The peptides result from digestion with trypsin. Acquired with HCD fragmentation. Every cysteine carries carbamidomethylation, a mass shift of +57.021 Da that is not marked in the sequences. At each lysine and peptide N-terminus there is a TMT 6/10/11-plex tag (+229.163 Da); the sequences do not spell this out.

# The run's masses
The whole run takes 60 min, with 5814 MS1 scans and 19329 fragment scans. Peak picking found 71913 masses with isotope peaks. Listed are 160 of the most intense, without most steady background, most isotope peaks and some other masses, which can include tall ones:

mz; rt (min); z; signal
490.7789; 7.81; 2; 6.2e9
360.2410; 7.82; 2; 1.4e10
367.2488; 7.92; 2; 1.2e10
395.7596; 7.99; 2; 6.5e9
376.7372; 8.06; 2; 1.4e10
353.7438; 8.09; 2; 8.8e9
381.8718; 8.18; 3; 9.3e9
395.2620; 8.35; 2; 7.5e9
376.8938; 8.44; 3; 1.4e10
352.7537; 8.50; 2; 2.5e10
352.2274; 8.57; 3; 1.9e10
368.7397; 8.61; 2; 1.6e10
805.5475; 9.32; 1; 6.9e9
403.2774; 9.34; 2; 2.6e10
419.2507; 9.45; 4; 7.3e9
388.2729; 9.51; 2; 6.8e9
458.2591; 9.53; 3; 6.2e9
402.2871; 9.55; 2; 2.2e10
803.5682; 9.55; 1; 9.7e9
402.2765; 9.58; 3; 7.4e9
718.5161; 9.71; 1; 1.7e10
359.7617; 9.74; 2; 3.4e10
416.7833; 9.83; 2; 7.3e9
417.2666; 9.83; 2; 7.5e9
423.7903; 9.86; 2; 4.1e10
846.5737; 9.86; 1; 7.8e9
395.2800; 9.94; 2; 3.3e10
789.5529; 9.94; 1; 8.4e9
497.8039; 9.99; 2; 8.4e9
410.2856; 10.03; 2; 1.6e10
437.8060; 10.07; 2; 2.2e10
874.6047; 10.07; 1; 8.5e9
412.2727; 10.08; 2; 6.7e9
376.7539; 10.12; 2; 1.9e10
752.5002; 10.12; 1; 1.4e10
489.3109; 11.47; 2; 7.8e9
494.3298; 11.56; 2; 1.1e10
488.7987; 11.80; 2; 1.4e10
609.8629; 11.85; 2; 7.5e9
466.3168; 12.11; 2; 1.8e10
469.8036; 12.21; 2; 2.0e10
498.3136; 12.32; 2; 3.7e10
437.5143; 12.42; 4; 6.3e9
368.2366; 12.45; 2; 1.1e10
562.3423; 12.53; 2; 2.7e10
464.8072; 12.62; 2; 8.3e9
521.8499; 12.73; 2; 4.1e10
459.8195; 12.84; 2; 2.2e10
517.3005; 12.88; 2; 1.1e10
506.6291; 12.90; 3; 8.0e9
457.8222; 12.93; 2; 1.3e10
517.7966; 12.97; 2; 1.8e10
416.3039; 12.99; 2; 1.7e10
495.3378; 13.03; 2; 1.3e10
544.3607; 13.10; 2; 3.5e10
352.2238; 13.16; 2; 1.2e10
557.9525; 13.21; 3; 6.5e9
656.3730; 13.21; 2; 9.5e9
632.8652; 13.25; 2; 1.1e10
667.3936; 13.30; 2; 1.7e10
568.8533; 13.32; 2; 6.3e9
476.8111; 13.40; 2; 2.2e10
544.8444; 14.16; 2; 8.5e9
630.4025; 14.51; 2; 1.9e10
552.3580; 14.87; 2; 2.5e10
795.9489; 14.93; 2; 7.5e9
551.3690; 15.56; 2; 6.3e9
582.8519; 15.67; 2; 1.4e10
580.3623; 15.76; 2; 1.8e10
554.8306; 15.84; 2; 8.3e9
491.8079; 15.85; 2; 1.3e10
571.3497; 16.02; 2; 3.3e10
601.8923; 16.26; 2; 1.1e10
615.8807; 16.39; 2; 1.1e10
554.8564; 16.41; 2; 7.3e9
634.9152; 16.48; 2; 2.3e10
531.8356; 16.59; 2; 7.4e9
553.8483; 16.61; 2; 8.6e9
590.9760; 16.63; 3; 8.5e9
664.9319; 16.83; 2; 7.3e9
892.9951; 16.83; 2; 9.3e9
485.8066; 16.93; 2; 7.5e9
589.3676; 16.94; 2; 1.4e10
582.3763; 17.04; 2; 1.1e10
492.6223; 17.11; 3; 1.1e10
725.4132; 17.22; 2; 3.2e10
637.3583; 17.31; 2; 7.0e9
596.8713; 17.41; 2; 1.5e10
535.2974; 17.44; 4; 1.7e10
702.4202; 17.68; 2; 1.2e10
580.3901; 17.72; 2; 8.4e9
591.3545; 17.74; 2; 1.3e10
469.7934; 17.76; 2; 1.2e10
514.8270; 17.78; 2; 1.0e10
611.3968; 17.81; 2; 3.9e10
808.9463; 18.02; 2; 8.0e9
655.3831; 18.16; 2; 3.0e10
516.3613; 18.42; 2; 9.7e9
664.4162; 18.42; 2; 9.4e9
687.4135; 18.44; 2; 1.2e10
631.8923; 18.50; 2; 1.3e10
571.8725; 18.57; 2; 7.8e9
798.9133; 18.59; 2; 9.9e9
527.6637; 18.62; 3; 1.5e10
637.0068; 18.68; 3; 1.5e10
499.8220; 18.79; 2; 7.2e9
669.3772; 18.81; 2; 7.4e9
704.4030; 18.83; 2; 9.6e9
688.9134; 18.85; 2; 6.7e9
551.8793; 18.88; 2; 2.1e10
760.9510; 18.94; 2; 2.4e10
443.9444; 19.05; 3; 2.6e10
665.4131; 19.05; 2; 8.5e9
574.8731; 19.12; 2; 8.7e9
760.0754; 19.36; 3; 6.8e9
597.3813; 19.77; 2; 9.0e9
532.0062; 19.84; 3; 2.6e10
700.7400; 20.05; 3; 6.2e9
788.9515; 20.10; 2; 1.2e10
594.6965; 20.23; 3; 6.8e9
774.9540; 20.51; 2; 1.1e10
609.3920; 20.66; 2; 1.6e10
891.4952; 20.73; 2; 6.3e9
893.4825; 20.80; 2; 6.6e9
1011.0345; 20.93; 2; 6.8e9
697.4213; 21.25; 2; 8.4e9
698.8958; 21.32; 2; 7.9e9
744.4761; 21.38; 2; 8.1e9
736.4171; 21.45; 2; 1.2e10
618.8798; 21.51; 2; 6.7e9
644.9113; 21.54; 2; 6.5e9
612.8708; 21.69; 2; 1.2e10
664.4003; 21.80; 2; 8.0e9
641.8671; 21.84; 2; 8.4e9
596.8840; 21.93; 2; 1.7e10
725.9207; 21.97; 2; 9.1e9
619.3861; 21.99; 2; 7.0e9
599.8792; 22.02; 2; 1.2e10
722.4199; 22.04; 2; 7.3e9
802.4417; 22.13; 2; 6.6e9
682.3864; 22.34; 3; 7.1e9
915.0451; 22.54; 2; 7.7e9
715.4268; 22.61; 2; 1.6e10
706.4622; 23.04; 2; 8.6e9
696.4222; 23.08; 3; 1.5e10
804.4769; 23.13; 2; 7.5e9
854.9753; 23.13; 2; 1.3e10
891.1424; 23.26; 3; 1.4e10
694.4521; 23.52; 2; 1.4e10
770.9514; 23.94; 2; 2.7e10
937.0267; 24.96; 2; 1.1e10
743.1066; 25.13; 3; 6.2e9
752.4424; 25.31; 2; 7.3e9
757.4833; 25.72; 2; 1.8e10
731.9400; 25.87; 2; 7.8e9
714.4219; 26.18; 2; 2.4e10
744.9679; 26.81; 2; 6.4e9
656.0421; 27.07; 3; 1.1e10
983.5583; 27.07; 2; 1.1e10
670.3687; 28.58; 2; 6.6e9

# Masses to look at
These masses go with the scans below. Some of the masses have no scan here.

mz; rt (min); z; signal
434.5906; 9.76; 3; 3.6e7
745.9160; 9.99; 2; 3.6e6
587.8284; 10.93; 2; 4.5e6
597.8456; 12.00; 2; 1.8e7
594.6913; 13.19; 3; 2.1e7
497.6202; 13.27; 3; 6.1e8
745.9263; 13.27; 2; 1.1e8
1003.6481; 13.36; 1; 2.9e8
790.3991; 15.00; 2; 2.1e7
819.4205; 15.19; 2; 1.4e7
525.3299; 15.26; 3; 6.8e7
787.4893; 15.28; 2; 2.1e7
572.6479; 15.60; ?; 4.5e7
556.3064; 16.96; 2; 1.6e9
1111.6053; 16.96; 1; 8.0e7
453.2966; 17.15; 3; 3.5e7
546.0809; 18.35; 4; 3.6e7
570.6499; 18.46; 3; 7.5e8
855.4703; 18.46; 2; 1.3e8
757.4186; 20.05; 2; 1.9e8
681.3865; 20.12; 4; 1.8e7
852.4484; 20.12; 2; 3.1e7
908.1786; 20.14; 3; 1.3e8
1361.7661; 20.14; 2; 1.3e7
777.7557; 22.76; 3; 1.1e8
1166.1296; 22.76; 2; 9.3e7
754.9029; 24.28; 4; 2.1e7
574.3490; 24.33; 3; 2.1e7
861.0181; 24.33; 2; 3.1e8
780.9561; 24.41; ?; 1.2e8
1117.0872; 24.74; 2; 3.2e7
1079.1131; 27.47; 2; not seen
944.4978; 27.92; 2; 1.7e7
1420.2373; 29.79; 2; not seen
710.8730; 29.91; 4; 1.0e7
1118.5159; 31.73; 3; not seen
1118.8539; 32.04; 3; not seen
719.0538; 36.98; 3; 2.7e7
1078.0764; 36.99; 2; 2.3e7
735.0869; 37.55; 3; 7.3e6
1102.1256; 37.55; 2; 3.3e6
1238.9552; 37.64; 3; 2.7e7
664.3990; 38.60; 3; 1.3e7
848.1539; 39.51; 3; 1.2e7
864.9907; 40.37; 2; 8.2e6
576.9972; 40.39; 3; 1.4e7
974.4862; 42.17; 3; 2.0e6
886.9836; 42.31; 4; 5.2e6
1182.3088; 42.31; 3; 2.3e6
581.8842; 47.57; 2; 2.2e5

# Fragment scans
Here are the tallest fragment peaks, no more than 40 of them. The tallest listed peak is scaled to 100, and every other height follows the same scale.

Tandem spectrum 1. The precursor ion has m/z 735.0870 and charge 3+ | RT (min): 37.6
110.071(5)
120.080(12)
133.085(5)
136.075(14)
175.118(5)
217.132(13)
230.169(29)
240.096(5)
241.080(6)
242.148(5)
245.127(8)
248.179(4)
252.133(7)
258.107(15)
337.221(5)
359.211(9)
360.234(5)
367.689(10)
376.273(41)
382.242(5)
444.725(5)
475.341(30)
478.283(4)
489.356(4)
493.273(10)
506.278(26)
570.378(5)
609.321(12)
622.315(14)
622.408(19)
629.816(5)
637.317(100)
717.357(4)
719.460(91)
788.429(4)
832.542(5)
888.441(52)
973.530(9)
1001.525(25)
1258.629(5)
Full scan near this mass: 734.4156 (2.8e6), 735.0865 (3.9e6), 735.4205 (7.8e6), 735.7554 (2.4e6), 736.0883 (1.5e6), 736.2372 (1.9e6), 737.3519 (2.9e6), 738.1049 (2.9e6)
Call: EFMPPGLQELIPFVK 99%
Assigned peaks:
m/z 376.273: y1
m/z 475.341: y2
m/z 622.408: y3
m/z 719.460: y4
m/z 360.234: y4++
m/z 832.542: y5
m/z 359.211: b1
m/z 506.278: b2
m/z 637.317: b3
m/z 888.441: b6
m/z 1001.525: b7
m/z 1258.629: b9
m/z 478.283: a2
m/z 609.321: a3
m/z 973.530: a7
m/z 217.132: int PF-CO
m/z 240.096: int QE-H2O
m/z 242.148: int LQ
m/z 245.127: int PF
m/z 252.133: int PPG
m/z 258.107: int QE
m/z 493.273: int PPGLQ
m/z 622.315: int PPGLQE
m/z 120.080: imm F
m/z 230.169: tag ion

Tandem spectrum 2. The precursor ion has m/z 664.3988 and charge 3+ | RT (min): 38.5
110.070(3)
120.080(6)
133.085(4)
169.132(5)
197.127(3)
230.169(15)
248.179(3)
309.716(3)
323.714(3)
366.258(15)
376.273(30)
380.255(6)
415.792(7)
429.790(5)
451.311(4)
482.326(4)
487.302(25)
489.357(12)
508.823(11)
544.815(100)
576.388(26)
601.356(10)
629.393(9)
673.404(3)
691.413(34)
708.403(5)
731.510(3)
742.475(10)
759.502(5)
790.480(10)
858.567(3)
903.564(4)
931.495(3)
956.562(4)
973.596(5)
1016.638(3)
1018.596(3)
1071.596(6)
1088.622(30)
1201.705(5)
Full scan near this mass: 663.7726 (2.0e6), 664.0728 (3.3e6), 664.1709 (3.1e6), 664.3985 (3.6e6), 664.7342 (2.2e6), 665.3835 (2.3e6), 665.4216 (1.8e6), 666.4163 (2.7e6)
Call: RLFLVDDLVDSLK 99%
Assigned peaks:
m/z 376.273: y1
m/z 489.357: y2
m/z 576.388: y3
m/z 691.413: y4
m/z 790.480: y5
m/z 903.564: y6
m/z 1018.596: y7
m/z 323.714: b3++
m/z 759.502: b4
m/z 380.255: b4++
m/z 858.567: b5
m/z 429.790: b5++
m/z 973.596: b6
m/z 487.302: b6++
m/z 1088.622: b7
m/z 544.815: b7++
m/z 1201.705: b8
m/z 601.356: b8++
m/z 708.403: b10++
m/z 673.404: y4-H2O
m/z 482.326: b2-NH3
m/z 629.393: b3-NH3
m/z 742.475: b4-NH3
m/z 956.562: b6-NH3
m/z 1071.596: b7-NH3
m/z 731.510: a4
m/z 120.080: imm F
m/z 230.169: tag ion

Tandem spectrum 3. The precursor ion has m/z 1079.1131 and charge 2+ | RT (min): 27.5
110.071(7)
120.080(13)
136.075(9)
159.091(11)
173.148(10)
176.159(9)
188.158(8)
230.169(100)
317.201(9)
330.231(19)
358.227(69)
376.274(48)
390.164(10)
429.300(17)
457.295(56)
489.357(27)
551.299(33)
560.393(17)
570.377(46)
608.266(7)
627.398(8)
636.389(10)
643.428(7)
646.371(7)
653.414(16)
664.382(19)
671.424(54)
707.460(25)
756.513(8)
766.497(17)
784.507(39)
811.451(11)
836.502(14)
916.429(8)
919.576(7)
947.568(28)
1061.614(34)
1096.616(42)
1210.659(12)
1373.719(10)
Call: QVLTLYNPYEFALK 99%
Assigned peaks:
m/z 376.274: y1
m/z 489.357: y2
m/z 560.393: y3
m/z 707.460: y4
m/z 836.502: y5
m/z 1096.616: y7
m/z 1210.659: y8
m/z 1373.719: y9
m/z 358.227: b1
m/z 457.295: b2
m/z 570.377: b3
m/z 671.424: b4
m/z 784.507: b5
m/z 947.568: b6
m/z 1061.614: b7
m/z 653.414: b4-H2O
m/z 766.497: b5-H2O
m/z 330.231: a1
m/z 429.300: a2
m/z 643.428: a4
m/z 756.513: a5
m/z 919.576: a6
m/z 390.164: int PYE
m/z 608.266: int PYEFA
m/z 120.080: imm F
m/z 136.075: imm Y
m/z 230.169: tag ion

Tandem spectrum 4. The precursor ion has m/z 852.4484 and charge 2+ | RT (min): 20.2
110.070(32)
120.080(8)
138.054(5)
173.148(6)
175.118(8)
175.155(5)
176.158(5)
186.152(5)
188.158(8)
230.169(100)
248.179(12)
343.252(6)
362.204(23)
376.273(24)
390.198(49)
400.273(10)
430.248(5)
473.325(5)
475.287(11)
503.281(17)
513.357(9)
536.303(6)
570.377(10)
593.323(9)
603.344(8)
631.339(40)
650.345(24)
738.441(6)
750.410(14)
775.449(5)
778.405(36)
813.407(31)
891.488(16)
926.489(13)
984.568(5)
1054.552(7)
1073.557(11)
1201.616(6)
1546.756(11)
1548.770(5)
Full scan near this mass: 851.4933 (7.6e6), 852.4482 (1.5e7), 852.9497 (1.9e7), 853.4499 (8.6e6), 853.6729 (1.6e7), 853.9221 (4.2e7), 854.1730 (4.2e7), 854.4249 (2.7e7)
Call: CIQFIYGGCK 99%
Assigned peaks:
m/z 376.273: y1
m/z 536.303: y2
m/z 593.323: y3
m/z 650.345: y4
m/z 813.407: y5
m/z 926.489: y6
m/z 1073.557: y7
m/z 1201.616: y8
m/z 390.198: b1
m/z 503.281: b2
m/z 631.339: b3
m/z 778.405: b4
m/z 891.488: b5
m/z 1054.552: b6
m/z 362.204: a1
m/z 475.287: a2
m/z 603.344: a3
m/z 750.410: a4
m/z 120.080: imm F
m/z 230.169: tag ion

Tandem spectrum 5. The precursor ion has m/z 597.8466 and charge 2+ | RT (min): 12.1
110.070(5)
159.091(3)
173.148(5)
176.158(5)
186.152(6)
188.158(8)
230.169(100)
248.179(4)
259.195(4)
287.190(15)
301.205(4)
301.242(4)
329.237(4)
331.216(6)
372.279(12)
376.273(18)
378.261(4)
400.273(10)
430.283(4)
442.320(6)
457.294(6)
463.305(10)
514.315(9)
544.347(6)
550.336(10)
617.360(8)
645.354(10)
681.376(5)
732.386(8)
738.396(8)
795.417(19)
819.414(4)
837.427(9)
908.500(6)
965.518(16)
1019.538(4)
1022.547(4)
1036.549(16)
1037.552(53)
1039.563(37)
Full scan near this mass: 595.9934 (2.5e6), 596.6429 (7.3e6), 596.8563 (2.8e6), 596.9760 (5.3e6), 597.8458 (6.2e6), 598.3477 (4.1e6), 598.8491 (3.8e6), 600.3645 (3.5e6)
Call: GLGGMSSK 99%
Assigned peaks:
m/z 376.273: y1
m/z 463.305: y2
m/z 550.336: y3
m/z 681.376: y4
m/z 738.396: y5
m/z 795.417: y6
m/z 908.500: y7
m/z 287.190: b1
m/z 400.273: b2
m/z 457.294: b3
m/z 514.315: b4
m/z 645.354: b5
m/z 732.386: b6
m/z 819.414: b7
m/z 259.195: a1
m/z 372.279: a2
m/z 617.360: a5
m/z 230.169: tag ion

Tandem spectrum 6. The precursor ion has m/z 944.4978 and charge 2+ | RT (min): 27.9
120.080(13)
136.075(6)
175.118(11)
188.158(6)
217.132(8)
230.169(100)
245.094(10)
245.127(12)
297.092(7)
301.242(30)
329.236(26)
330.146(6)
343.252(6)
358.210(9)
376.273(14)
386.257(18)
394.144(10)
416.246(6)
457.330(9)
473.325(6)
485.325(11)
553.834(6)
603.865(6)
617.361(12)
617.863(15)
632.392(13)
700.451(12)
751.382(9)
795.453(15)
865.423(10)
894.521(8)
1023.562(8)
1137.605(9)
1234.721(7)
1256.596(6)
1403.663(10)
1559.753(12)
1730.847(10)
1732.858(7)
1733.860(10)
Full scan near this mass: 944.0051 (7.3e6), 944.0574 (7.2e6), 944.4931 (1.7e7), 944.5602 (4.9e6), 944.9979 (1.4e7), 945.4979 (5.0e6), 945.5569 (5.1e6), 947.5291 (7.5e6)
Call: VGVFYVENPFFGQR 99%
Assigned peaks:
m/z 175.118: y1
m/z 751.382: y6
m/z 865.423: y7
m/z 1256.596: y10
m/z 1403.663: y11
m/z 1559.753: y13
m/z 329.236: b1
m/z 386.257: b2
m/z 485.325: b3
m/z 632.392: b4
m/z 795.453: b5
m/z 894.521: b6
m/z 1023.562: b7
m/z 1137.605: b8
m/z 301.242: a1
m/z 457.330: a3
m/z 217.132: int PF-CO
m/z 245.127: int PF
m/z 120.080: imm F
m/z 136.075: imm Y
m/z 230.169: tag ion

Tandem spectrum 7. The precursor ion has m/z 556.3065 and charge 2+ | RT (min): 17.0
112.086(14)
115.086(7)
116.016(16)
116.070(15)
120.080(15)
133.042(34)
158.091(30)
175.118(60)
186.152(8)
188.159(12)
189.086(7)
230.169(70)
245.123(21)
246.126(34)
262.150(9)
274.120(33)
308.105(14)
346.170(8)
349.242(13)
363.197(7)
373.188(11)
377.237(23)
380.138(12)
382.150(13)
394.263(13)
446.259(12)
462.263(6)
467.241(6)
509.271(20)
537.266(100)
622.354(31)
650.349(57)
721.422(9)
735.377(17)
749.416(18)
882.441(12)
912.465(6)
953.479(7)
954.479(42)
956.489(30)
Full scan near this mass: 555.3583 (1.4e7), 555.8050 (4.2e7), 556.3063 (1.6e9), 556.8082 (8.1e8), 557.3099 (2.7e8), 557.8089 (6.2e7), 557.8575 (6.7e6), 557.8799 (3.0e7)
Call: FCLVTSR 99%
Assigned peaks:
m/z 175.118: y1
m/z 262.150: y2
m/z 363.197: y3
m/z 462.263: y4
m/z 735.377: y6
m/z 377.237: b1
m/z 537.266: b2
m/z 650.349: b3
m/z 749.416: b4
m/z 158.091: y1-NH3
m/z 245.123: y2-NH3
m/z 346.170: y3-NH3
m/z 349.242: a1
m/z 509.271: a2
m/z 622.354: a3
m/z 721.422: a4
m/z 189.086: int TS
m/z 246.126: int CL-CO
m/z 274.120: int CL
m/z 373.188: int CLV
m/z 112.086: imm R-NH3
m/z 120.080: imm F
m/z 133.042: imm C(cam)
m/z 230.169: tag ion

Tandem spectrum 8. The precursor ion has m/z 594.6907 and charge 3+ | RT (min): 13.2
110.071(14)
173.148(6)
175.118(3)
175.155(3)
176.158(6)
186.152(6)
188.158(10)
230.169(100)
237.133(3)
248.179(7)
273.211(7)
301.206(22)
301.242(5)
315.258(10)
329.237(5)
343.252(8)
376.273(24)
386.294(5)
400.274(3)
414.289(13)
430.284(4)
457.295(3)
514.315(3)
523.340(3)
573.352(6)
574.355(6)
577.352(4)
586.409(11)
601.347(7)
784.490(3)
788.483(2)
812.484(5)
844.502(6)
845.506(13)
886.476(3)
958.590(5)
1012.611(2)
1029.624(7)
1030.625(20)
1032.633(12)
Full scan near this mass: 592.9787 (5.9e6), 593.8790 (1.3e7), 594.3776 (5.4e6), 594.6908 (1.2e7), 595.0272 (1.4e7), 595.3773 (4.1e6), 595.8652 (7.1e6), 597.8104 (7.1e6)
Call: VNTNLDYKK 90%
Assigned peaks:
m/z 376.273: y1
m/z 329.237: b1
m/z 886.476: b6
m/z 301.242: a1
m/z 230.169: tag ion
Probable co-eluting peptide: IGGGSPIK [z=2] - b2 400.274, b3 457.295, b4 514.315, y3 586.409, b5 601.347

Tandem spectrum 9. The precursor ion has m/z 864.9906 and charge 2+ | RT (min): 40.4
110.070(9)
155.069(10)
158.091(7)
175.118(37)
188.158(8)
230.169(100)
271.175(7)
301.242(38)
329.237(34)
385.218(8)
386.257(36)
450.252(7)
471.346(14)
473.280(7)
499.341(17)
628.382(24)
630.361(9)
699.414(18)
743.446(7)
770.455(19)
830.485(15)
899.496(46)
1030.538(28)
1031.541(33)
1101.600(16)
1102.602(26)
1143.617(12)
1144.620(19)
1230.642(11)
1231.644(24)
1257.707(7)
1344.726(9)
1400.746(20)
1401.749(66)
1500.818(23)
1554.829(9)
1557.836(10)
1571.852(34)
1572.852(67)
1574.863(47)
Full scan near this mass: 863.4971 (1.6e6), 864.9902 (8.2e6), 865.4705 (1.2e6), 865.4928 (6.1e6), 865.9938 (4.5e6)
Call: VGIEAAEMLLANLR 99%
Assigned peaks:
m/z 175.118: y1
m/z 473.280: y4
m/z 830.485: y7
m/z 1101.600: y10
m/z 1230.642: y11
m/z 1400.746: y13
m/z 329.237: b1
m/z 386.257: b2
m/z 499.341: b3
m/z 628.382: b4
m/z 699.414: b5
m/z 770.455: b6
m/z 899.496: b7
m/z 1030.538: b8
m/z 1143.617: b9
m/z 158.091: y1-NH3
m/z 271.175: y2-NH3
m/z 385.218: y3-NH3
m/z 301.242: a1
m/z 471.346: a3
m/z 230.169: tag ion
m/z 1031.541: b8 iso1

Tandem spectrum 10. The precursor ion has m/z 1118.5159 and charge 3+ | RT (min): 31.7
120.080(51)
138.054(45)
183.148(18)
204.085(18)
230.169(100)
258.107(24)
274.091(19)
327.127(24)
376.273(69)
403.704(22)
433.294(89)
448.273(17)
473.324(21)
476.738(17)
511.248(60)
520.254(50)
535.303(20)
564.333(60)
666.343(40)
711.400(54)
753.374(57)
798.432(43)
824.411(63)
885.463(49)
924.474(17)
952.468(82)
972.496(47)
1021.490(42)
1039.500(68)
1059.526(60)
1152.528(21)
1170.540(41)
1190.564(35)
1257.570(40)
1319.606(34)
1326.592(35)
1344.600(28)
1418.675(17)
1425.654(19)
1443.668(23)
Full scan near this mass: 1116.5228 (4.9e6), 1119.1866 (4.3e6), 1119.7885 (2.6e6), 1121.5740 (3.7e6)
Call: FASMSAQSMSSVQESFVEMSSSSFMGK at M+1 95% / FASMSAQSMSSVQ[Deamidated]ESFVEMSSSSFMGK 5%
The 1 Da shift has two readings: isotope or deamidation.
Assigned peaks under the best match:
m/z 376.273: y1
m/z 433.294: y2
m/z 564.333: y3
m/z 711.400: y4
m/z 798.432: y5
m/z 885.463: y6
m/z 972.496: y7
m/z 1059.526: y8
m/z 1190.564: y9
m/z 1319.606: y10
m/z 1418.675: y11
m/z 448.273: b2
m/z 535.303: b3
m/z 666.343: b4
m/z 753.374: b5
m/z 824.411: b6
m/z 952.468: b7
m/z 1039.500: b8
m/z 1170.540: b9
m/z 1257.570: b10
m/z 1344.600: b11
m/z 1443.668: b12
m/z 1021.490: b8-H2O
m/z 1152.528: b9-H2O
m/z 1326.592: b11-H2O
m/z 1425.654: b12-H2O
m/z 924.474: a7
m/z 258.107: int QE
m/z 120.080: imm F
m/z 230.169: tag ion

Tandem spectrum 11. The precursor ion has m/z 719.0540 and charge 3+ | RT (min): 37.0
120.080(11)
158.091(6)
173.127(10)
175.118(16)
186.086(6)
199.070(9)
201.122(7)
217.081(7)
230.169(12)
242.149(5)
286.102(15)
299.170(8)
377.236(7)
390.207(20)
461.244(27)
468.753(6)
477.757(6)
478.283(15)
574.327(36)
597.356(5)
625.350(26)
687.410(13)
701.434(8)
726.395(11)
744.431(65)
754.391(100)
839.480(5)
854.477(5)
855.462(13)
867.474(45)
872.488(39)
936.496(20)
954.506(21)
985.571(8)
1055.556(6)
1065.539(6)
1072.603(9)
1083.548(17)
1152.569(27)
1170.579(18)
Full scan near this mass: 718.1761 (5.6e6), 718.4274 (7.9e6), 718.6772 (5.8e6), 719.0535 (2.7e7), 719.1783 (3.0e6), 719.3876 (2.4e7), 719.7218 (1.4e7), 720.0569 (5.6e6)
Call: FTFELSESLQGILAGSAR 99%
Assigned peaks:
m/z 175.118: y1
m/z 390.207: y4
m/z 461.244: y5
m/z 574.327: y6
m/z 687.410: y7
m/z 744.431: y8
m/z 872.488: y9
m/z 985.571: y10
m/z 1072.603: y11
m/z 377.236: b1
m/z 478.283: b2
m/z 625.350: b3
m/z 754.391: b4
m/z 867.474: b5
m/z 954.506: b6
m/z 1083.548: b7
m/z 1170.579: b8
m/z 158.091: y1-NH3
m/z 854.477: y9-H2O
m/z 855.462: y9-NH3
m/z 936.496: b6-H2O
m/z 1065.539: b7-H2O
m/z 1152.569: b8-H2O
m/z 597.356: a3
m/z 726.395: a4
m/z 839.480: a5
m/z 1055.556: a7
m/z 173.127: int LS-CO
m/z 186.086: int QG
m/z 199.070: int SE-H2O
m/z 201.122: int LS
m/z 217.081: int SE
m/z 242.149: int LQ
m/z 299.170: int LQG
m/z 120.080: imm F
m/z 230.169: tag ion

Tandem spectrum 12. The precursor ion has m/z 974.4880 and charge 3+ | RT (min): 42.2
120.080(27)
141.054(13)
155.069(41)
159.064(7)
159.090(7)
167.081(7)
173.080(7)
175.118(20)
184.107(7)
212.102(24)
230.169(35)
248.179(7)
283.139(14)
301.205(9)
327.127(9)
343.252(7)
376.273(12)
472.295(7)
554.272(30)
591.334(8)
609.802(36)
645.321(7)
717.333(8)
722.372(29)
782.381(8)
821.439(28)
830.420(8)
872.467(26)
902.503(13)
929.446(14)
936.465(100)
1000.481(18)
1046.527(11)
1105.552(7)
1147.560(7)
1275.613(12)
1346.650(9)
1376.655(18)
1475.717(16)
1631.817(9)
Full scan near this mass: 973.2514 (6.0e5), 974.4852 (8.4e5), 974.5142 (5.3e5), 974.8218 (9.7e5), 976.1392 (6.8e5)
Call: IM[Oxidation]TMVDPNAAGVVTFQAFIDFMTR at M+1 95%
Assigned peaks:
m/z 175.118: y1
m/z 554.272: y4
m/z 782.381: y6
m/z 929.446: y7
m/z 1000.481: y8
m/z 1275.613: y10
m/z 1376.655: y11
m/z 1475.717: y12
m/z 1631.817: y14
m/z 343.252: b1
m/z 591.334: b3
m/z 722.372: b4
m/z 821.439: b5
m/z 936.465: b6
m/z 1147.560: b8
m/z 1346.650: b11
m/z 872.467: b6-CH4SO
m/z 184.107: int PN-CO
m/z 212.102: int PN
m/z 283.139: int PNA
m/z 327.127: int DPN
m/z 120.080: imm F
m/z 230.169: tag ion

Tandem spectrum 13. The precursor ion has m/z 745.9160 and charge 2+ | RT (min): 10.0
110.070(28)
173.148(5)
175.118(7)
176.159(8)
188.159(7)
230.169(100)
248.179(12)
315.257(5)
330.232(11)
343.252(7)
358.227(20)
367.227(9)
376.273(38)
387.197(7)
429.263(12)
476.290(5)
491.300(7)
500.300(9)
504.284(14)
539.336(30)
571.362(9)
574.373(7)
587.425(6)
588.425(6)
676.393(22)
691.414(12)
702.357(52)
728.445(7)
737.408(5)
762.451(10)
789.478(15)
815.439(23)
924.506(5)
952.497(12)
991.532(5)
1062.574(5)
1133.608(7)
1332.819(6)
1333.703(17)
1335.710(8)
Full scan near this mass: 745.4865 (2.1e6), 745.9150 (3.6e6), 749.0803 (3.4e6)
Call: QAASDIHYK 99%
Assigned peaks:
m/z 376.273: y1
m/z 539.336: y2
m/z 676.393: y3
m/z 789.478: y4
m/z 991.532: y6
m/z 1062.574: y7
m/z 1133.608: y8
m/z 358.227: b1
m/z 429.263: b2
m/z 500.300: b3
m/z 702.357: b5
m/z 815.439: b6
m/z 952.497: b7
m/z 330.232: a1
m/z 924.506: a7
m/z 737.408: precursor-NH3++
m/z 110.070: imm H
m/z 230.169: tag ion

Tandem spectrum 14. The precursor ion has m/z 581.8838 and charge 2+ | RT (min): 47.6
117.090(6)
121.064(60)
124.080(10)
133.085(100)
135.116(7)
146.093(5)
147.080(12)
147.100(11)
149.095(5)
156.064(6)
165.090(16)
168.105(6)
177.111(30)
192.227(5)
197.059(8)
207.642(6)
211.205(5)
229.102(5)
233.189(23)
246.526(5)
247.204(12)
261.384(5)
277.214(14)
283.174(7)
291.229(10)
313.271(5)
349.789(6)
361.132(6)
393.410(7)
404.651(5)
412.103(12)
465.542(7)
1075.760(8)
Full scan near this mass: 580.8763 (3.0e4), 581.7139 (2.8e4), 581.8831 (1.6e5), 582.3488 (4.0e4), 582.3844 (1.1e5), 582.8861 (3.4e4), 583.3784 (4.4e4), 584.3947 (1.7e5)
Call: no reliable match

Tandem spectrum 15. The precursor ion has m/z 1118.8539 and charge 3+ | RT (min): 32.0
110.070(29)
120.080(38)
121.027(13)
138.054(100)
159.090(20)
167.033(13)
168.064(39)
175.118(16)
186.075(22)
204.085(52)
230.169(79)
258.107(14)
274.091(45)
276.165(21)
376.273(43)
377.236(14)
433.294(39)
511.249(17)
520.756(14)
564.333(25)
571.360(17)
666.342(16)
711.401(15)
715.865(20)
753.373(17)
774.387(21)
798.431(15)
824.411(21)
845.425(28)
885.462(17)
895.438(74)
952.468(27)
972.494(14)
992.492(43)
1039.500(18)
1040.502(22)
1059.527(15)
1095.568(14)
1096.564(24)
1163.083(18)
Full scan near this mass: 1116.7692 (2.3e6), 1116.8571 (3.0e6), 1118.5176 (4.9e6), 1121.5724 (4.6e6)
Call: FASMSAQSMSSVQESFVEMSSSSFMGK at M+2 99%
Assigned peaks:
m/z 376.273: y1
m/z 433.294: y2
m/z 564.333: y3
m/z 711.401: y4
m/z 798.431: y5
m/z 885.462: y6
m/z 972.494: y7
m/z 1059.527: y8
m/z 377.236: b1
m/z 666.342: b4
m/z 753.373: b5
m/z 824.411: b6
m/z 952.468: b7
m/z 1039.500: b8
m/z 120.080: imm F
m/z 230.169: tag ion
m/z 1040.502: b8 iso1

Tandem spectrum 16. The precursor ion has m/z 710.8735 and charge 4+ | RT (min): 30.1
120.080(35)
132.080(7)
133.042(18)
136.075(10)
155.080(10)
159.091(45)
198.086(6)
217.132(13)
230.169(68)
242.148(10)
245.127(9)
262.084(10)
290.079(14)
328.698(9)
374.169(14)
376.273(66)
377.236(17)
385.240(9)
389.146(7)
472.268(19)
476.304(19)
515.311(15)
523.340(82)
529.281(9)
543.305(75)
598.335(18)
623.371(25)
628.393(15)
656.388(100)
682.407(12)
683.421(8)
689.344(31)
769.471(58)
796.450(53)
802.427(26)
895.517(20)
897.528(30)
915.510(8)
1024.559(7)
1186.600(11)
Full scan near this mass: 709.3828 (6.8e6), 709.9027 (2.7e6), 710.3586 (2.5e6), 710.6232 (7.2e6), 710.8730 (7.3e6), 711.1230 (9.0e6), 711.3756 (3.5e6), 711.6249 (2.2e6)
Call: GANALLQCEVAGTGPFEVSWFK at M+1 99%
Assigned peaks:
m/z 376.273: y1
m/z 523.340: y2
m/z 796.450: y4
m/z 895.517: y5
m/z 1024.559: y6
m/z 472.268: b3
m/z 543.305: b4
m/z 656.388: b5
m/z 769.471: b6
m/z 897.528: b7
m/z 1186.600: b9
m/z 515.311: a4
m/z 628.393: a5
m/z 155.080: int GP
m/z 217.132: int PF-CO
m/z 242.148: int LQ
m/z 245.127: int PF
m/z 262.084: int CE-CO
m/z 290.079: int CE
m/z 374.169: int PFE
m/z 389.146: int CEV
m/z 120.080: imm F
m/z 133.042: imm C(cam)
m/z 159.091: imm W
m/z 230.169: tag ion

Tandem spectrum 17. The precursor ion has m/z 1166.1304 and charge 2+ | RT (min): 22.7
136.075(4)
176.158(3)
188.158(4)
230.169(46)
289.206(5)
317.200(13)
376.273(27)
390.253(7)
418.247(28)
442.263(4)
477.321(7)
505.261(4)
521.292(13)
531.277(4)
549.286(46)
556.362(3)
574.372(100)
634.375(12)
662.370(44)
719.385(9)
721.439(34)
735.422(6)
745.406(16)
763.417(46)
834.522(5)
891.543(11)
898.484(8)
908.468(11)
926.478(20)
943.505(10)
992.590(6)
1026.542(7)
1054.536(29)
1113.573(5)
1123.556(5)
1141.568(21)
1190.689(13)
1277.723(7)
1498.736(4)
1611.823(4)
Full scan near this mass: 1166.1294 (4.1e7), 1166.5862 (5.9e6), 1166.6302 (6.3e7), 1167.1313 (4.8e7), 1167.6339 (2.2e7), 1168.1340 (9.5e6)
Call: STMLTYQSPTTGLFPTK 99%
Assigned peaks:
m/z 376.273: y1
m/z 477.321: y2
m/z 574.372: y3
m/z 721.439: y4
m/z 834.522: y5
m/z 891.543: y6
m/z 992.590: y7
m/z 1190.689: y9
m/z 1277.723: y10
m/z 317.200: b1
m/z 418.247: b2
m/z 549.286: b3
m/z 662.370: b4
m/z 763.417: b5
m/z 926.478: b6
m/z 1054.536: b7
m/z 1141.568: b8
m/z 556.362: y3-H2O
m/z 531.277: b3-H2O
m/z 745.406: b5-H2O
m/z 908.468: b6-H2O
m/z 1123.556: b8-H2O
m/z 289.206: a1
m/z 390.253: a2
m/z 521.292: a3
m/z 634.375: a4
m/z 735.422: a5
m/z 898.484: a6
m/z 1026.542: a7
m/z 1113.573: a8
m/z 136.075: imm Y
m/z 230.169: tag ion

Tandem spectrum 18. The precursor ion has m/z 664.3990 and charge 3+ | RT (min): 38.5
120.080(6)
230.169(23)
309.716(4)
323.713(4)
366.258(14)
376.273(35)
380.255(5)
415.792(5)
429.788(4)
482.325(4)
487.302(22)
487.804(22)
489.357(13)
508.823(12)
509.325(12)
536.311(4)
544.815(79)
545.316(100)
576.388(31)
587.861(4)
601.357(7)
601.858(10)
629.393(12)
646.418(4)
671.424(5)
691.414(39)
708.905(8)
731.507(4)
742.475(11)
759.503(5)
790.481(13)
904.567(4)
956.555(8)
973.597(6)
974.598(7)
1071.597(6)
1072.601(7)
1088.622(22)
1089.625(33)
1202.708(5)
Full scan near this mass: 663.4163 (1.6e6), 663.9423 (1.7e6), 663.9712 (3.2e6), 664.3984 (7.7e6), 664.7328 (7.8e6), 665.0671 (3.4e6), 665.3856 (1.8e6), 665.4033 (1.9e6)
The same precursor as scan 2 and at about the same time. Shared peaks include scan 2's b7, b7++, b8++, y1, y2, y3, y4 and y5.
Call: RLFLVDDLVDSLK 99%
Assigned peaks:
m/z 376.273: y1
m/z 489.357: y2
m/z 576.388: y3
m/z 691.414: y4
m/z 790.481: y5
m/z 646.418: b3
m/z 323.713: b3++
m/z 759.503: b4
m/z 380.255: b4++
m/z 429.788: b5++
m/z 973.597: b6
m/z 487.302: b6++
m/z 1088.622: b7
m/z 544.815: b7++
m/z 601.357: b8++
m/z 482.325: b2-NH3
m/z 629.393: b3-NH3
m/z 742.475: b4-NH3
m/z 1071.597: b7-NH3
m/z 731.507: a4
m/z 120.080: imm F
m/z 230.169: tag ion
m/z 487.804: b6++ iso1
m/z 545.316: b7++ iso1
m/z 974.598: b6 iso1
m/z 1072.601: b7-NH3 iso1

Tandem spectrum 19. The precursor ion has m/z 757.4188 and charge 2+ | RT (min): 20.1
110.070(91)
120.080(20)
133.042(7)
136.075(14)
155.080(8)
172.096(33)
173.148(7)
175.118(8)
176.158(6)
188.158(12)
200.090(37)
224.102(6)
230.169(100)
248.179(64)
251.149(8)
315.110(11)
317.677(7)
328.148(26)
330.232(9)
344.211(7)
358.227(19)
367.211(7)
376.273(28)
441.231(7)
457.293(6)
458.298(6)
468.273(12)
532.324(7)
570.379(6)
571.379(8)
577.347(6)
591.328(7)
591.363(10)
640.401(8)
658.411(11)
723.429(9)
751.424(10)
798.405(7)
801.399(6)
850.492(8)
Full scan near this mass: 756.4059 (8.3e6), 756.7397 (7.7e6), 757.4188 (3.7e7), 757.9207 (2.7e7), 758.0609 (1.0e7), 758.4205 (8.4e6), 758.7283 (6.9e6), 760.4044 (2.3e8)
Call: QIFGFDSNK 90%
Assigned peaks:
m/z 376.273: y1
m/z 577.347: y3
m/z 358.227: b1
m/z 330.232: a1
m/z 120.080: imm F
m/z 230.169: tag ion

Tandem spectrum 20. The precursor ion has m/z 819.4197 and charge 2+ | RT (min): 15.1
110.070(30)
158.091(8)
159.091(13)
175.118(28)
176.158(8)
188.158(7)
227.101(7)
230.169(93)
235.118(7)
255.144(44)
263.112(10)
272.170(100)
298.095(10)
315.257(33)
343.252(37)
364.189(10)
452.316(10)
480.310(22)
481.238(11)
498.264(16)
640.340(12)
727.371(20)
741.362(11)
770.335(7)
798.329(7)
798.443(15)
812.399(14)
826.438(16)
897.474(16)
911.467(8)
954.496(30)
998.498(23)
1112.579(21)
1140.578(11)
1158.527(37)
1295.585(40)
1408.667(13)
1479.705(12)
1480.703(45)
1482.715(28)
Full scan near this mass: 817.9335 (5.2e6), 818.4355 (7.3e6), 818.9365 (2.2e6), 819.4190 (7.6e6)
Call: LHCSVAGWPEPR 99%
Assigned peaks:
m/z 175.118: y1
m/z 272.170: y2
m/z 498.264: y4
m/z 741.362: y6
m/z 812.399: y7
m/z 911.467: y8
m/z 998.498: y9
m/z 1158.527: y10
m/z 1295.585: y11
m/z 343.252: b1
m/z 480.310: b2
m/z 640.340: b3
m/z 727.371: b4
m/z 826.438: b5
m/z 897.474: b6
m/z 954.496: b7
m/z 1140.578: b8
m/z 158.091: y1-NH3
m/z 255.144: y2-NH3
m/z 481.238: y4-NH3
m/z 315.257: a1
m/z 452.316: a2
m/z 798.443: a5
m/z 1112.579: a8
m/z 227.101: int PE
m/z 298.095: int HC
m/z 110.070: imm H
m/z 159.091: imm W
m/z 230.169: tag ion

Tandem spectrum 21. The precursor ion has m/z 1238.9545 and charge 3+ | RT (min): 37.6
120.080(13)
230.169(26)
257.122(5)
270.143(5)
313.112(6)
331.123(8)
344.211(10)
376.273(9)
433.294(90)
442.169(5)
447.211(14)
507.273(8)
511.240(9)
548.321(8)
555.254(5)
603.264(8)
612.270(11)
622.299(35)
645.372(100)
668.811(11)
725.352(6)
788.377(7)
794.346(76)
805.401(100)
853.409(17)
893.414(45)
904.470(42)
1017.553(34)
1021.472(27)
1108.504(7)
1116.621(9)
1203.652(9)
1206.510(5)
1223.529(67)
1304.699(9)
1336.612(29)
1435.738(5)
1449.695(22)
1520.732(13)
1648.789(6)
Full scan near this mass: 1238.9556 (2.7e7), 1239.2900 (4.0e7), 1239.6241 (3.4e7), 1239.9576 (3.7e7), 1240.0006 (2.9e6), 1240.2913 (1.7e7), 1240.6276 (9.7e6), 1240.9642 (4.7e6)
Call: NYDGDVQSDILAQGFGSLGLMTSVLVCPDGK 99%
Assigned peaks:
m/z 376.273: y1
m/z 433.294: y2
m/z 548.321: y3
m/z 645.372: y4
m/z 805.401: y5
m/z 904.470: y6
m/z 1017.553: y7
m/z 1116.621: y8
m/z 1203.652: y9
m/z 1304.699: y10
m/z 1435.738: y11
m/z 344.211: b1
m/z 507.273: b2
m/z 622.299: b3
m/z 794.346: b5
m/z 893.414: b6
m/z 1021.472: b7
m/z 1108.504: b8
m/z 1223.529: b9
m/z 1336.612: b10
m/z 1449.695: b11
m/z 1520.732: b12
m/z 1648.789: b13
m/z 788.377: y5-NH3
m/z 1206.510: b9-NH3
m/z 257.122: int AQG
m/z 313.112: int QSD-H2O
m/z 331.123: int QSD
m/z 120.080: imm F
m/z 230.169: tag ion

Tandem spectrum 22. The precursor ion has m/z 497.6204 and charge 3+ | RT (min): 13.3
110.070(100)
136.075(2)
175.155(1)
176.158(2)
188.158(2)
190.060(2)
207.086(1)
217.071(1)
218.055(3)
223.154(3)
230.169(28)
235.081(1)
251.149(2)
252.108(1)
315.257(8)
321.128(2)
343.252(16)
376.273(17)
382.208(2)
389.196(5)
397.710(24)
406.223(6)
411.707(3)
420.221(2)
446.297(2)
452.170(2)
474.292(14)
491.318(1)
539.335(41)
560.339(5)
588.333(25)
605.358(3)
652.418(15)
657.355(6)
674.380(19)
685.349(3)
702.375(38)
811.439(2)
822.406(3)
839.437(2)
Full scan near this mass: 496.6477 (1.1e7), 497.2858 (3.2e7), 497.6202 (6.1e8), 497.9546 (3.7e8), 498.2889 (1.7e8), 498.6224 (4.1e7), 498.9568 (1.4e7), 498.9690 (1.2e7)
Call: IMNNHLYK 99%
Assigned peaks:
m/z 376.273: y1
m/z 539.335: y2
m/z 652.418: y3
m/z 343.252: b1
m/z 474.292: b2
m/z 588.333: b3
m/z 702.375: b4
m/z 839.437: b5
m/z 420.221: b5++
m/z 685.349: b4-NH3
m/z 822.406: b5-NH3
m/z 411.707: b5-NH3++
m/z 315.257: a1
m/z 446.297: a2
m/z 560.339: a3
m/z 674.380: a4
m/z 811.439: a5
m/z 223.154: int HL-CO
m/z 251.149: int HL
m/z 252.108: int NH
m/z 110.070: imm H
m/z 136.075: imm Y
m/z 230.169: tag ion

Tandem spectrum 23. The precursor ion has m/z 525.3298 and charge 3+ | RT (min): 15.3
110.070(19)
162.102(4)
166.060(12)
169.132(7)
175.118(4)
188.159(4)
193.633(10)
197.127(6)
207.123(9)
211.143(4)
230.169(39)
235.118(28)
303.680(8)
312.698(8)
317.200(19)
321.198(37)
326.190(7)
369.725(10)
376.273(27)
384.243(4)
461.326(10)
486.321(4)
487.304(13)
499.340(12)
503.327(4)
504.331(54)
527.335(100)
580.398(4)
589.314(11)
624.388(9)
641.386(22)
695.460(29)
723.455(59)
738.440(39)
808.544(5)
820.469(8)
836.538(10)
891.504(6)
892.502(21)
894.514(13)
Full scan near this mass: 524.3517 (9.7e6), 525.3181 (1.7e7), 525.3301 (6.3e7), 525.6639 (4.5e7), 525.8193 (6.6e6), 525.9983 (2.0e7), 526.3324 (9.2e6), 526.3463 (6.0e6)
Call: SPLPVIPHQK 99%
Assigned peaks:
m/z 376.273: y1
m/z 504.331: y2
m/z 641.386: y3
m/z 321.198: y3++
m/z 738.440: y4
m/z 369.725: y4++
m/z 317.200: b1
m/z 527.335: b3
m/z 624.388: b4
m/z 723.455: b5
m/z 836.538: b6
m/z 486.321: y2-H2O
m/z 487.304: y2-NH3
m/z 499.340: a3
m/z 695.460: a5
m/z 808.544: a6
m/z 169.132: int PV-CO
m/z 197.127: int PV
m/z 207.123: int PH-CO
m/z 211.143: int PL
m/z 235.118: int PH
m/z 110.070: imm H
m/z 230.169: tag ion

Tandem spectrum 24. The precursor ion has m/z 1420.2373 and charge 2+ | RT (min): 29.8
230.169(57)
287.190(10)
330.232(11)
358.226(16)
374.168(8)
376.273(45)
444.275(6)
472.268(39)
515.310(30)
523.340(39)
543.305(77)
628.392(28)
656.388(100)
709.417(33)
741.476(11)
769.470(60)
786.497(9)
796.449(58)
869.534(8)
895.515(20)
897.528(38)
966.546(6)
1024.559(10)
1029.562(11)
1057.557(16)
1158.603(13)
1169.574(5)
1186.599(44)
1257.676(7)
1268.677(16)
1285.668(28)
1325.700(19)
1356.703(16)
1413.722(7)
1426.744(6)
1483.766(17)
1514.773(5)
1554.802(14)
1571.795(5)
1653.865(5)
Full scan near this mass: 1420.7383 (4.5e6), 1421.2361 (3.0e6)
Call: GANALLQCEVAGTGPFEVSWFK 99%
Assigned peaks:
m/z 376.273: y1
m/z 523.340: y2
m/z 709.417: y3
m/z 796.449: y4
m/z 895.515: y5
m/z 1024.559: y6
m/z 1268.677: y8
m/z 1325.700: y9
m/z 1426.744: y10
m/z 1483.766: y11
m/z 1554.802: y12
m/z 1653.865: y13
m/z 287.190: b1
m/z 358.226: b2
m/z 472.268: b3
m/z 543.305: b4
m/z 656.388: b5
m/z 769.470: b6
m/z 897.528: b7
m/z 1057.557: b8
m/z 1186.599: b9
m/z 1285.668: b10
m/z 1356.703: b11
m/z 1413.722: b12
m/z 1514.773: b13
m/z 1571.795: b14
m/z 1169.574: b9-NH3
m/z 330.232: a2
m/z 444.275: a3
m/z 515.310: a4
m/z 628.392: a5
m/z 741.476: a6
m/z 869.534: a7
m/z 1029.562: a8
m/z 1158.603: a9
m/z 1257.676: a10
m/z 374.168: int PFE
m/z 230.169: tag ion

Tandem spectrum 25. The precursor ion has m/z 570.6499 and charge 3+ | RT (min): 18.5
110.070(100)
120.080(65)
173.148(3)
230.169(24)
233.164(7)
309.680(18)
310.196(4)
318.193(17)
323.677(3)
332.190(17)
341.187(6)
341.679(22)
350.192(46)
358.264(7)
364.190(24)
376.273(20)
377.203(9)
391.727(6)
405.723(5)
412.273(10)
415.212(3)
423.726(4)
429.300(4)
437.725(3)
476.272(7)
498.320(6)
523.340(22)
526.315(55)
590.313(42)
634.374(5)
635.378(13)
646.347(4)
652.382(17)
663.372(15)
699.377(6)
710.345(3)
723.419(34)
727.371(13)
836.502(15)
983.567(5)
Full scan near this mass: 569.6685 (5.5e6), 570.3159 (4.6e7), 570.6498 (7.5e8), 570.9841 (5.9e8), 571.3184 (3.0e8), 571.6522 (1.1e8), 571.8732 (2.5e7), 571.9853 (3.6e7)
Call: M[Oxidation]VNHFIAEFK 99%
Assigned peaks:
m/z 376.273: y1
m/z 523.340: y2
m/z 652.382: y3
m/z 723.419: y4
m/z 836.502: y5
m/z 983.567: y6
m/z 377.203: b1
m/z 476.272: b2
m/z 590.313: b3
m/z 727.371: b4
m/z 364.190: b4++
m/z 437.725: b5++
m/z 358.264: y1-H2O
m/z 634.374: y3-H2O
m/z 412.273: b2-CH4SO
m/z 526.315: b3-CH4SO
m/z 663.372: b4-CH4SO
m/z 710.345: b4-NH3
m/z 699.377: a4
m/z 110.070: imm H
m/z 120.080: imm F
m/z 230.169: tag ion

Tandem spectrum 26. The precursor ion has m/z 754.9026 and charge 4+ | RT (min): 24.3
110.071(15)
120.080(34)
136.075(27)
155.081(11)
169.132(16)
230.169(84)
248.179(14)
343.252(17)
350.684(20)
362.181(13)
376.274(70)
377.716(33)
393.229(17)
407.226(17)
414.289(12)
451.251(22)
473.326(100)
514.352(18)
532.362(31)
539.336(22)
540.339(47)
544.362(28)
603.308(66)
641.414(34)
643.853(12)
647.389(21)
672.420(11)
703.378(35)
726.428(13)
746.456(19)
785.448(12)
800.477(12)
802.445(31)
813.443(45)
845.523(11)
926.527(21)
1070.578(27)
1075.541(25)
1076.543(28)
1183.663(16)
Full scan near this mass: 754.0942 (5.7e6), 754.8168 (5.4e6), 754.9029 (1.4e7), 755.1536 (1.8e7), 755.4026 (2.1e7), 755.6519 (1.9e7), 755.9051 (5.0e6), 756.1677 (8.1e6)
Call: VCNPIISGLYQGAGAPGAGGFGAQAPK 90%
Assigned peaks:
m/z 376.274: y1
m/z 473.326: y2
m/z 544.362: y3
m/z 672.420: y4
m/z 800.477: y6
m/z 643.853: y12++
m/z 603.308: b3
m/z 813.443: b5
m/z 926.527: b6
m/z 1070.578: b8
m/z 1183.663: b9
m/z 726.428: y5-NH3
m/z 785.448: a5
m/z 155.081: int PG
m/z 120.080: imm F
m/z 136.075: imm Y
m/z 230.169: tag ion

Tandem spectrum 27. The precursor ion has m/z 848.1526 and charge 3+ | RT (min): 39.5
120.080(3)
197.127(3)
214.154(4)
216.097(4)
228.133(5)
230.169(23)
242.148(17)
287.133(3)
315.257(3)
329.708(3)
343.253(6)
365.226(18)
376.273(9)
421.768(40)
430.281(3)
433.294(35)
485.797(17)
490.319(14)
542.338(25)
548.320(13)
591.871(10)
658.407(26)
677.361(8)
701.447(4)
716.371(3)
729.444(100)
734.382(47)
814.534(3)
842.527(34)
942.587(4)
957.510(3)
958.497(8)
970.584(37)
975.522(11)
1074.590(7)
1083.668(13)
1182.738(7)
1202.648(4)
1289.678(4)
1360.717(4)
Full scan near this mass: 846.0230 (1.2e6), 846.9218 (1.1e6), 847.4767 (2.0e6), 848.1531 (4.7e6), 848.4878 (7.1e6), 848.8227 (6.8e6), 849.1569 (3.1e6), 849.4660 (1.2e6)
Call: IFPAALQLVASGAVQLGEDGK 99%
Assigned peaks:
m/z 376.273: y1
m/z 433.294: y2
m/z 548.320: y3
m/z 677.361: y4
m/z 734.382: y5
m/z 975.522: y7
m/z 1074.590: y8
m/z 1202.648: y10
m/z 1289.678: y11
m/z 1360.717: y12
m/z 343.253: b1
m/z 490.319: b2
m/z 658.407: b4
m/z 729.444: b5
m/z 842.527: b6
m/z 970.584: b7
m/z 1083.668: b8
m/z 1182.738: b9
m/z 716.371: y5-H2O
m/z 957.510: y7-H2O
m/z 958.497: y7-NH3
m/z 315.257: a1
m/z 701.447: a5
m/z 814.534: a6
m/z 942.587: a7
m/z 214.154: int LQ-CO
m/z 216.097: int ASG
m/z 228.133: int VQ
m/z 242.148: int LQ
m/z 287.133: int ASGA
m/z 120.080: imm F
m/z 230.169: tag ion

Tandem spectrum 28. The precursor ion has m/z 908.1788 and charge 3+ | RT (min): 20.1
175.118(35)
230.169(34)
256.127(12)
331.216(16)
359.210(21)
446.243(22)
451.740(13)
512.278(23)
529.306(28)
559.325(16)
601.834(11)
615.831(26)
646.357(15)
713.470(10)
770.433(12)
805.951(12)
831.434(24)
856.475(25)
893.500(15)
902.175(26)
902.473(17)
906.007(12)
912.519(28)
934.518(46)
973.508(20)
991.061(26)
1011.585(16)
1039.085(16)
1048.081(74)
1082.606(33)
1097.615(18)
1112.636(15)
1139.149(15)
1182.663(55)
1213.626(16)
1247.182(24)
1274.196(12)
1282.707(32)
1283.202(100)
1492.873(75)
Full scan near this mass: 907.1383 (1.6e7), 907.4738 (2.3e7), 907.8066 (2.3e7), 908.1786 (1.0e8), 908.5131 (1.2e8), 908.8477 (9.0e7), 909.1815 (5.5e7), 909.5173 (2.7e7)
Call: ESLSGQAATRPLVATVGLNVPASVR 99%
Assigned peaks:
m/z 175.118: y1
m/z 529.306: y5
m/z 912.519: y9
m/z 1011.585: y10
m/z 1112.636: y11
m/z 1492.873: y15
m/z 1039.085: y21++
m/z 1082.606: y22++
m/z 1139.149: y23++
m/z 1182.663: y24++
m/z 359.210: b1
m/z 446.243: b2
m/z 559.325: b3
m/z 646.357: b4
m/z 831.434: b6
m/z 902.473: b7
m/z 973.508: b8
m/z 615.831: b10++
m/z 770.433: b13++
m/z 805.951: b14++
m/z 856.475: b15++
m/z 906.007: b16++
m/z 934.518: b17++
m/z 991.061: b18++
m/z 1048.081: b19++
m/z 1097.615: b20++
m/z 512.278: y5-NH3
m/z 1213.626: b10-NH3
m/z 331.216: a1
m/z 902.175: precursor-H2O+++
m/z 256.127: int PAS
m/z 230.169: tag ion

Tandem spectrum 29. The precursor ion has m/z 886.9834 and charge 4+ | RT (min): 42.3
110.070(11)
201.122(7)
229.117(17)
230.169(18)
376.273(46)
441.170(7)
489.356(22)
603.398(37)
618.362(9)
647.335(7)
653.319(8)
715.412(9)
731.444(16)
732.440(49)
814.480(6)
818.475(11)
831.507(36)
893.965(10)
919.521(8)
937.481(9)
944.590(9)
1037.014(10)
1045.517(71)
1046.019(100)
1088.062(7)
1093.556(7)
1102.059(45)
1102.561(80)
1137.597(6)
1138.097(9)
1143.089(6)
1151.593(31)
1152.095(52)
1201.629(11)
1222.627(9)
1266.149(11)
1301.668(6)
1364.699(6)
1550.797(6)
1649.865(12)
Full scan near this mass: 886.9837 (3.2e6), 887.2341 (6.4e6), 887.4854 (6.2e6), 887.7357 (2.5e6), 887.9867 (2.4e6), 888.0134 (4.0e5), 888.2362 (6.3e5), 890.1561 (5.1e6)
Call: TLSSLSTSTDAASVVHSTDLVVEAIVENLK 99%
Assigned peaks:
m/z 376.273: y1
m/z 489.356: y2
m/z 603.398: y3
m/z 732.440: y4
m/z 831.507: y5
m/z 944.590: y6
m/z 618.362: b4
m/z 731.444: b5
m/z 818.475: b6
m/z 919.521: b7
m/z 1222.627: b10
m/z 1364.699: b12
m/z 1550.797: b14
m/z 1649.865: b15
m/z 893.965: b16++
m/z 937.481: b17++
m/z 1045.517: b19++
m/z 1102.059: b20++
m/z 1151.593: b21++
m/z 715.412: y4-NH3
m/z 814.480: y5-NH3
m/z 201.122: int LS
m/z 229.117: int DL
m/z 441.170: int HSTD
m/z 110.070: imm H
m/z 230.169: tag ion
m/z 1046.019: b19++ iso1
m/z 1102.561: b20++ iso1
m/z 1152.095: b21++ iso1

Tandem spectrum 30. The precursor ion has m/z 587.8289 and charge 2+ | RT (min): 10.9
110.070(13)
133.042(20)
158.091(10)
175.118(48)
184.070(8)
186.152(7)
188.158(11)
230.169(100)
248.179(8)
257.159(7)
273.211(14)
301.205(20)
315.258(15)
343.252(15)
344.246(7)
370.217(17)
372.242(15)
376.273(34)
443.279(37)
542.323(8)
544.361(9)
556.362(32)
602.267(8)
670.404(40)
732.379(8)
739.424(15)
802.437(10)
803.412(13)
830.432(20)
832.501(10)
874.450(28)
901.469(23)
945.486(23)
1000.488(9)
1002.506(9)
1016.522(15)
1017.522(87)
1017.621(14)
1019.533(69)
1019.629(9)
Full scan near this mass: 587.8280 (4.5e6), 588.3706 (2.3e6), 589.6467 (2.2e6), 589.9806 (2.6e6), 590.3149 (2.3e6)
Call: AAALNCAVR 99%
Assigned peaks:
m/z 175.118: y1
m/z 732.379: y6
m/z 803.412: y7
m/z 874.450: y8
m/z 301.205: b1
m/z 372.242: b2
m/z 443.279: b3
m/z 556.362: b4
m/z 670.404: b5
m/z 830.432: b6
m/z 901.469: b7
m/z 158.091: y1-NH3
m/z 257.159: y2-NH3
m/z 602.267: y5-NH3
m/z 273.211: a1
m/z 344.246: a2
m/z 802.437: a6
m/z 133.042: imm C(cam)
m/z 230.169: tag ion

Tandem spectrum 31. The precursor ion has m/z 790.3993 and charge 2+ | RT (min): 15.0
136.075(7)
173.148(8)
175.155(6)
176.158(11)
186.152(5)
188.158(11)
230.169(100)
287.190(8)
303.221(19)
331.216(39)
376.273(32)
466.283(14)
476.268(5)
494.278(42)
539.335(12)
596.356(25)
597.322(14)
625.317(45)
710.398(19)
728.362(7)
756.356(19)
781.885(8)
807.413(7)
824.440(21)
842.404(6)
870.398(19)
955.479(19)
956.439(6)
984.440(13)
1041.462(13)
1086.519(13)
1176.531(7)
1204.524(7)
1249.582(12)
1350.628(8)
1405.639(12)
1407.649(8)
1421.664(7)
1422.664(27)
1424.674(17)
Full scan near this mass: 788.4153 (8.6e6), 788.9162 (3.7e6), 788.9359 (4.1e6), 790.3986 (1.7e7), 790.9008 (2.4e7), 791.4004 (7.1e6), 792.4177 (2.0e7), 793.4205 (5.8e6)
Call: TYMMNNGYK 99%
Assigned peaks:
m/z 376.273: y1
m/z 539.335: y2
m/z 596.356: y3
m/z 710.398: y4
m/z 824.440: y5
m/z 955.479: y6
m/z 1086.519: y7
m/z 1249.582: y8
m/z 331.216: b1
m/z 494.278: b2
m/z 625.317: b3
m/z 756.356: b4
m/z 870.398: b5
m/z 984.440: b6
m/z 1041.462: b7
m/z 1204.524: b8
m/z 807.413: y5-NH3
m/z 476.268: b2-H2O
m/z 303.221: a1
m/z 466.283: a2
m/z 597.322: a3
m/z 728.362: a4
m/z 842.404: a5
m/z 1176.531: a8
m/z 781.885: precursor-NH3++
m/z 136.075: imm Y
m/z 230.169: tag ion

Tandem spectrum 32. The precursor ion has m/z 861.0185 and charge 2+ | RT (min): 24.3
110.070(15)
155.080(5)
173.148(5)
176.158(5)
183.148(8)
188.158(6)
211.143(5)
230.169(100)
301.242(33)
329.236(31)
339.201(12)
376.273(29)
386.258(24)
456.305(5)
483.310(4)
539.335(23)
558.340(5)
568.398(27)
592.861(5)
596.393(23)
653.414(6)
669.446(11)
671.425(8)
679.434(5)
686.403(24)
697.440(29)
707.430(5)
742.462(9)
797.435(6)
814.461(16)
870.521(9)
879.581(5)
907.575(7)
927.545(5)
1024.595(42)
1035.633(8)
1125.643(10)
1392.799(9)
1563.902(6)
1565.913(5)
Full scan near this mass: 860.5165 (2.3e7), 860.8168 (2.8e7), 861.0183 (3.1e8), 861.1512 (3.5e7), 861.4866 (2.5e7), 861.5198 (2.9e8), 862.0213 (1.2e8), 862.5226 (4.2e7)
Call: VGPITPLQFYK 99%
Assigned peaks:
m/z 376.273: y1
m/z 539.335: y2
m/z 686.403: y3
m/z 814.461: y4
m/z 927.545: y5
m/z 1024.595: y6
m/z 1125.643: y7
m/z 1392.799: y10
m/z 329.236: b1
m/z 386.258: b2
m/z 483.310: b3
m/z 596.393: b4
m/z 697.440: b5
m/z 907.575: b7
m/z 1035.633: b8
m/z 797.435: y4-NH3
m/z 679.434: b5-H2O
m/z 301.242: a1
m/z 568.398: a4
m/z 669.446: a5
m/z 879.581: a7
m/z 155.080: int GP
m/z 183.148: int PI-CO
m/z 211.143: int PI
m/z 339.201: int PLQ
m/z 230.169: tag ion

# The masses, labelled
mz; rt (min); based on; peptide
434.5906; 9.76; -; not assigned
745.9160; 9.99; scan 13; QAASDIHYK
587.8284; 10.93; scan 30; AAALNCAVR
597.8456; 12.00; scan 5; GLGGMSSK
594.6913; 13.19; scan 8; VNTNLDYKK
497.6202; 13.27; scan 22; IMNNHLYK
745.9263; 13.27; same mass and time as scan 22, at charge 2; IMNNHLYK
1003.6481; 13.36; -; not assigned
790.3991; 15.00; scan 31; TYMMNNGYK
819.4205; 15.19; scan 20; LHCSVAGWPEPR
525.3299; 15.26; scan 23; SPLPVIPHQK
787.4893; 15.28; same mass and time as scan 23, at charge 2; SPLPVIPHQK
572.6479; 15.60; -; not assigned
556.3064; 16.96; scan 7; FCLVTSR
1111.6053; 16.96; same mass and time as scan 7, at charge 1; FCLVTSR
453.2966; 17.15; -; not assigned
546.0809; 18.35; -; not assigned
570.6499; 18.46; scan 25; M[Oxidation]VNHFIAEFK
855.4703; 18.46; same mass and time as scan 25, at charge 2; M[Oxidation]VNHFIAEFK
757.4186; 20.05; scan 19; QIFGFDSNK
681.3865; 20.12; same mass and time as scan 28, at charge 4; ESLSGQAATRPLVATVGLNVPASVR
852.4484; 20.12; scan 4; CIQFIYGGCK
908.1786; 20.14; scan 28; ESLSGQAATRPLVATVGLNVPASVR
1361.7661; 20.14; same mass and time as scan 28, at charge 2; ESLSGQAATRPLVATVGLNVPASVR
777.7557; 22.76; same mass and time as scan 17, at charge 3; STMLTYQSPTTGLFPTK
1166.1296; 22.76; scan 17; STMLTYQSPTTGLFPTK
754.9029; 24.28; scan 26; VCNPIISGLYQGAGAPGAGGFGAQAPK
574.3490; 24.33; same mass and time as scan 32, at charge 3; VGPITPLQFYK
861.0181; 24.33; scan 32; VGPITPLQFYK
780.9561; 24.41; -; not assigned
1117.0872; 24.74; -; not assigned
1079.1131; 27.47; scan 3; QVLTLYNPYEFALK
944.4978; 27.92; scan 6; VGVFYVENPFFGQR
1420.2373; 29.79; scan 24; GANALLQCEVAGTGPFEVSWFK
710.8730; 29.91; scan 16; GANALLQCEVAGTGPFEVSWFK at M+1
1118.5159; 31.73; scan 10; FASMSAQSMSSVQESFVEMSSSSFMGK at M+1
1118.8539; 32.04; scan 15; FASMSAQSMSSVQESFVEMSSSSFMGK at M+2
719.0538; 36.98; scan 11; FTFELSESLQGILAGSAR
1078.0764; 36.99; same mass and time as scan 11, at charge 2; FTFELSESLQGILAGSAR
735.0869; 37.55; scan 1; EFMPPGLQELIPFVK
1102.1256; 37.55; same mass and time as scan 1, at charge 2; EFMPPGLQELIPFVK
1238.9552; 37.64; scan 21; NYDGDVQSDILAQGFGSLGLMTSVLVCPDGK
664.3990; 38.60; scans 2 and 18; RLFLVDDLVDSLK
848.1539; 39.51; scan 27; IFPAALQLVASGAVQLGEDGK
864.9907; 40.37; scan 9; VGIEAAEMLLANLR
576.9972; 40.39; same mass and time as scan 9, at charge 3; VGIEAAEMLLANLR
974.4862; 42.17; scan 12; IM[Oxidation]TMVDPNAAGVVTFQAFIDFMTR at M+1
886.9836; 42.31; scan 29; TLSSLSTSTDAASVVHSTDLVVEAIVENLK
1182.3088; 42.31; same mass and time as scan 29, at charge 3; TLSSLSTSTDAASVVHSTDLVVEAIVENLK
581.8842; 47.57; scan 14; not assigned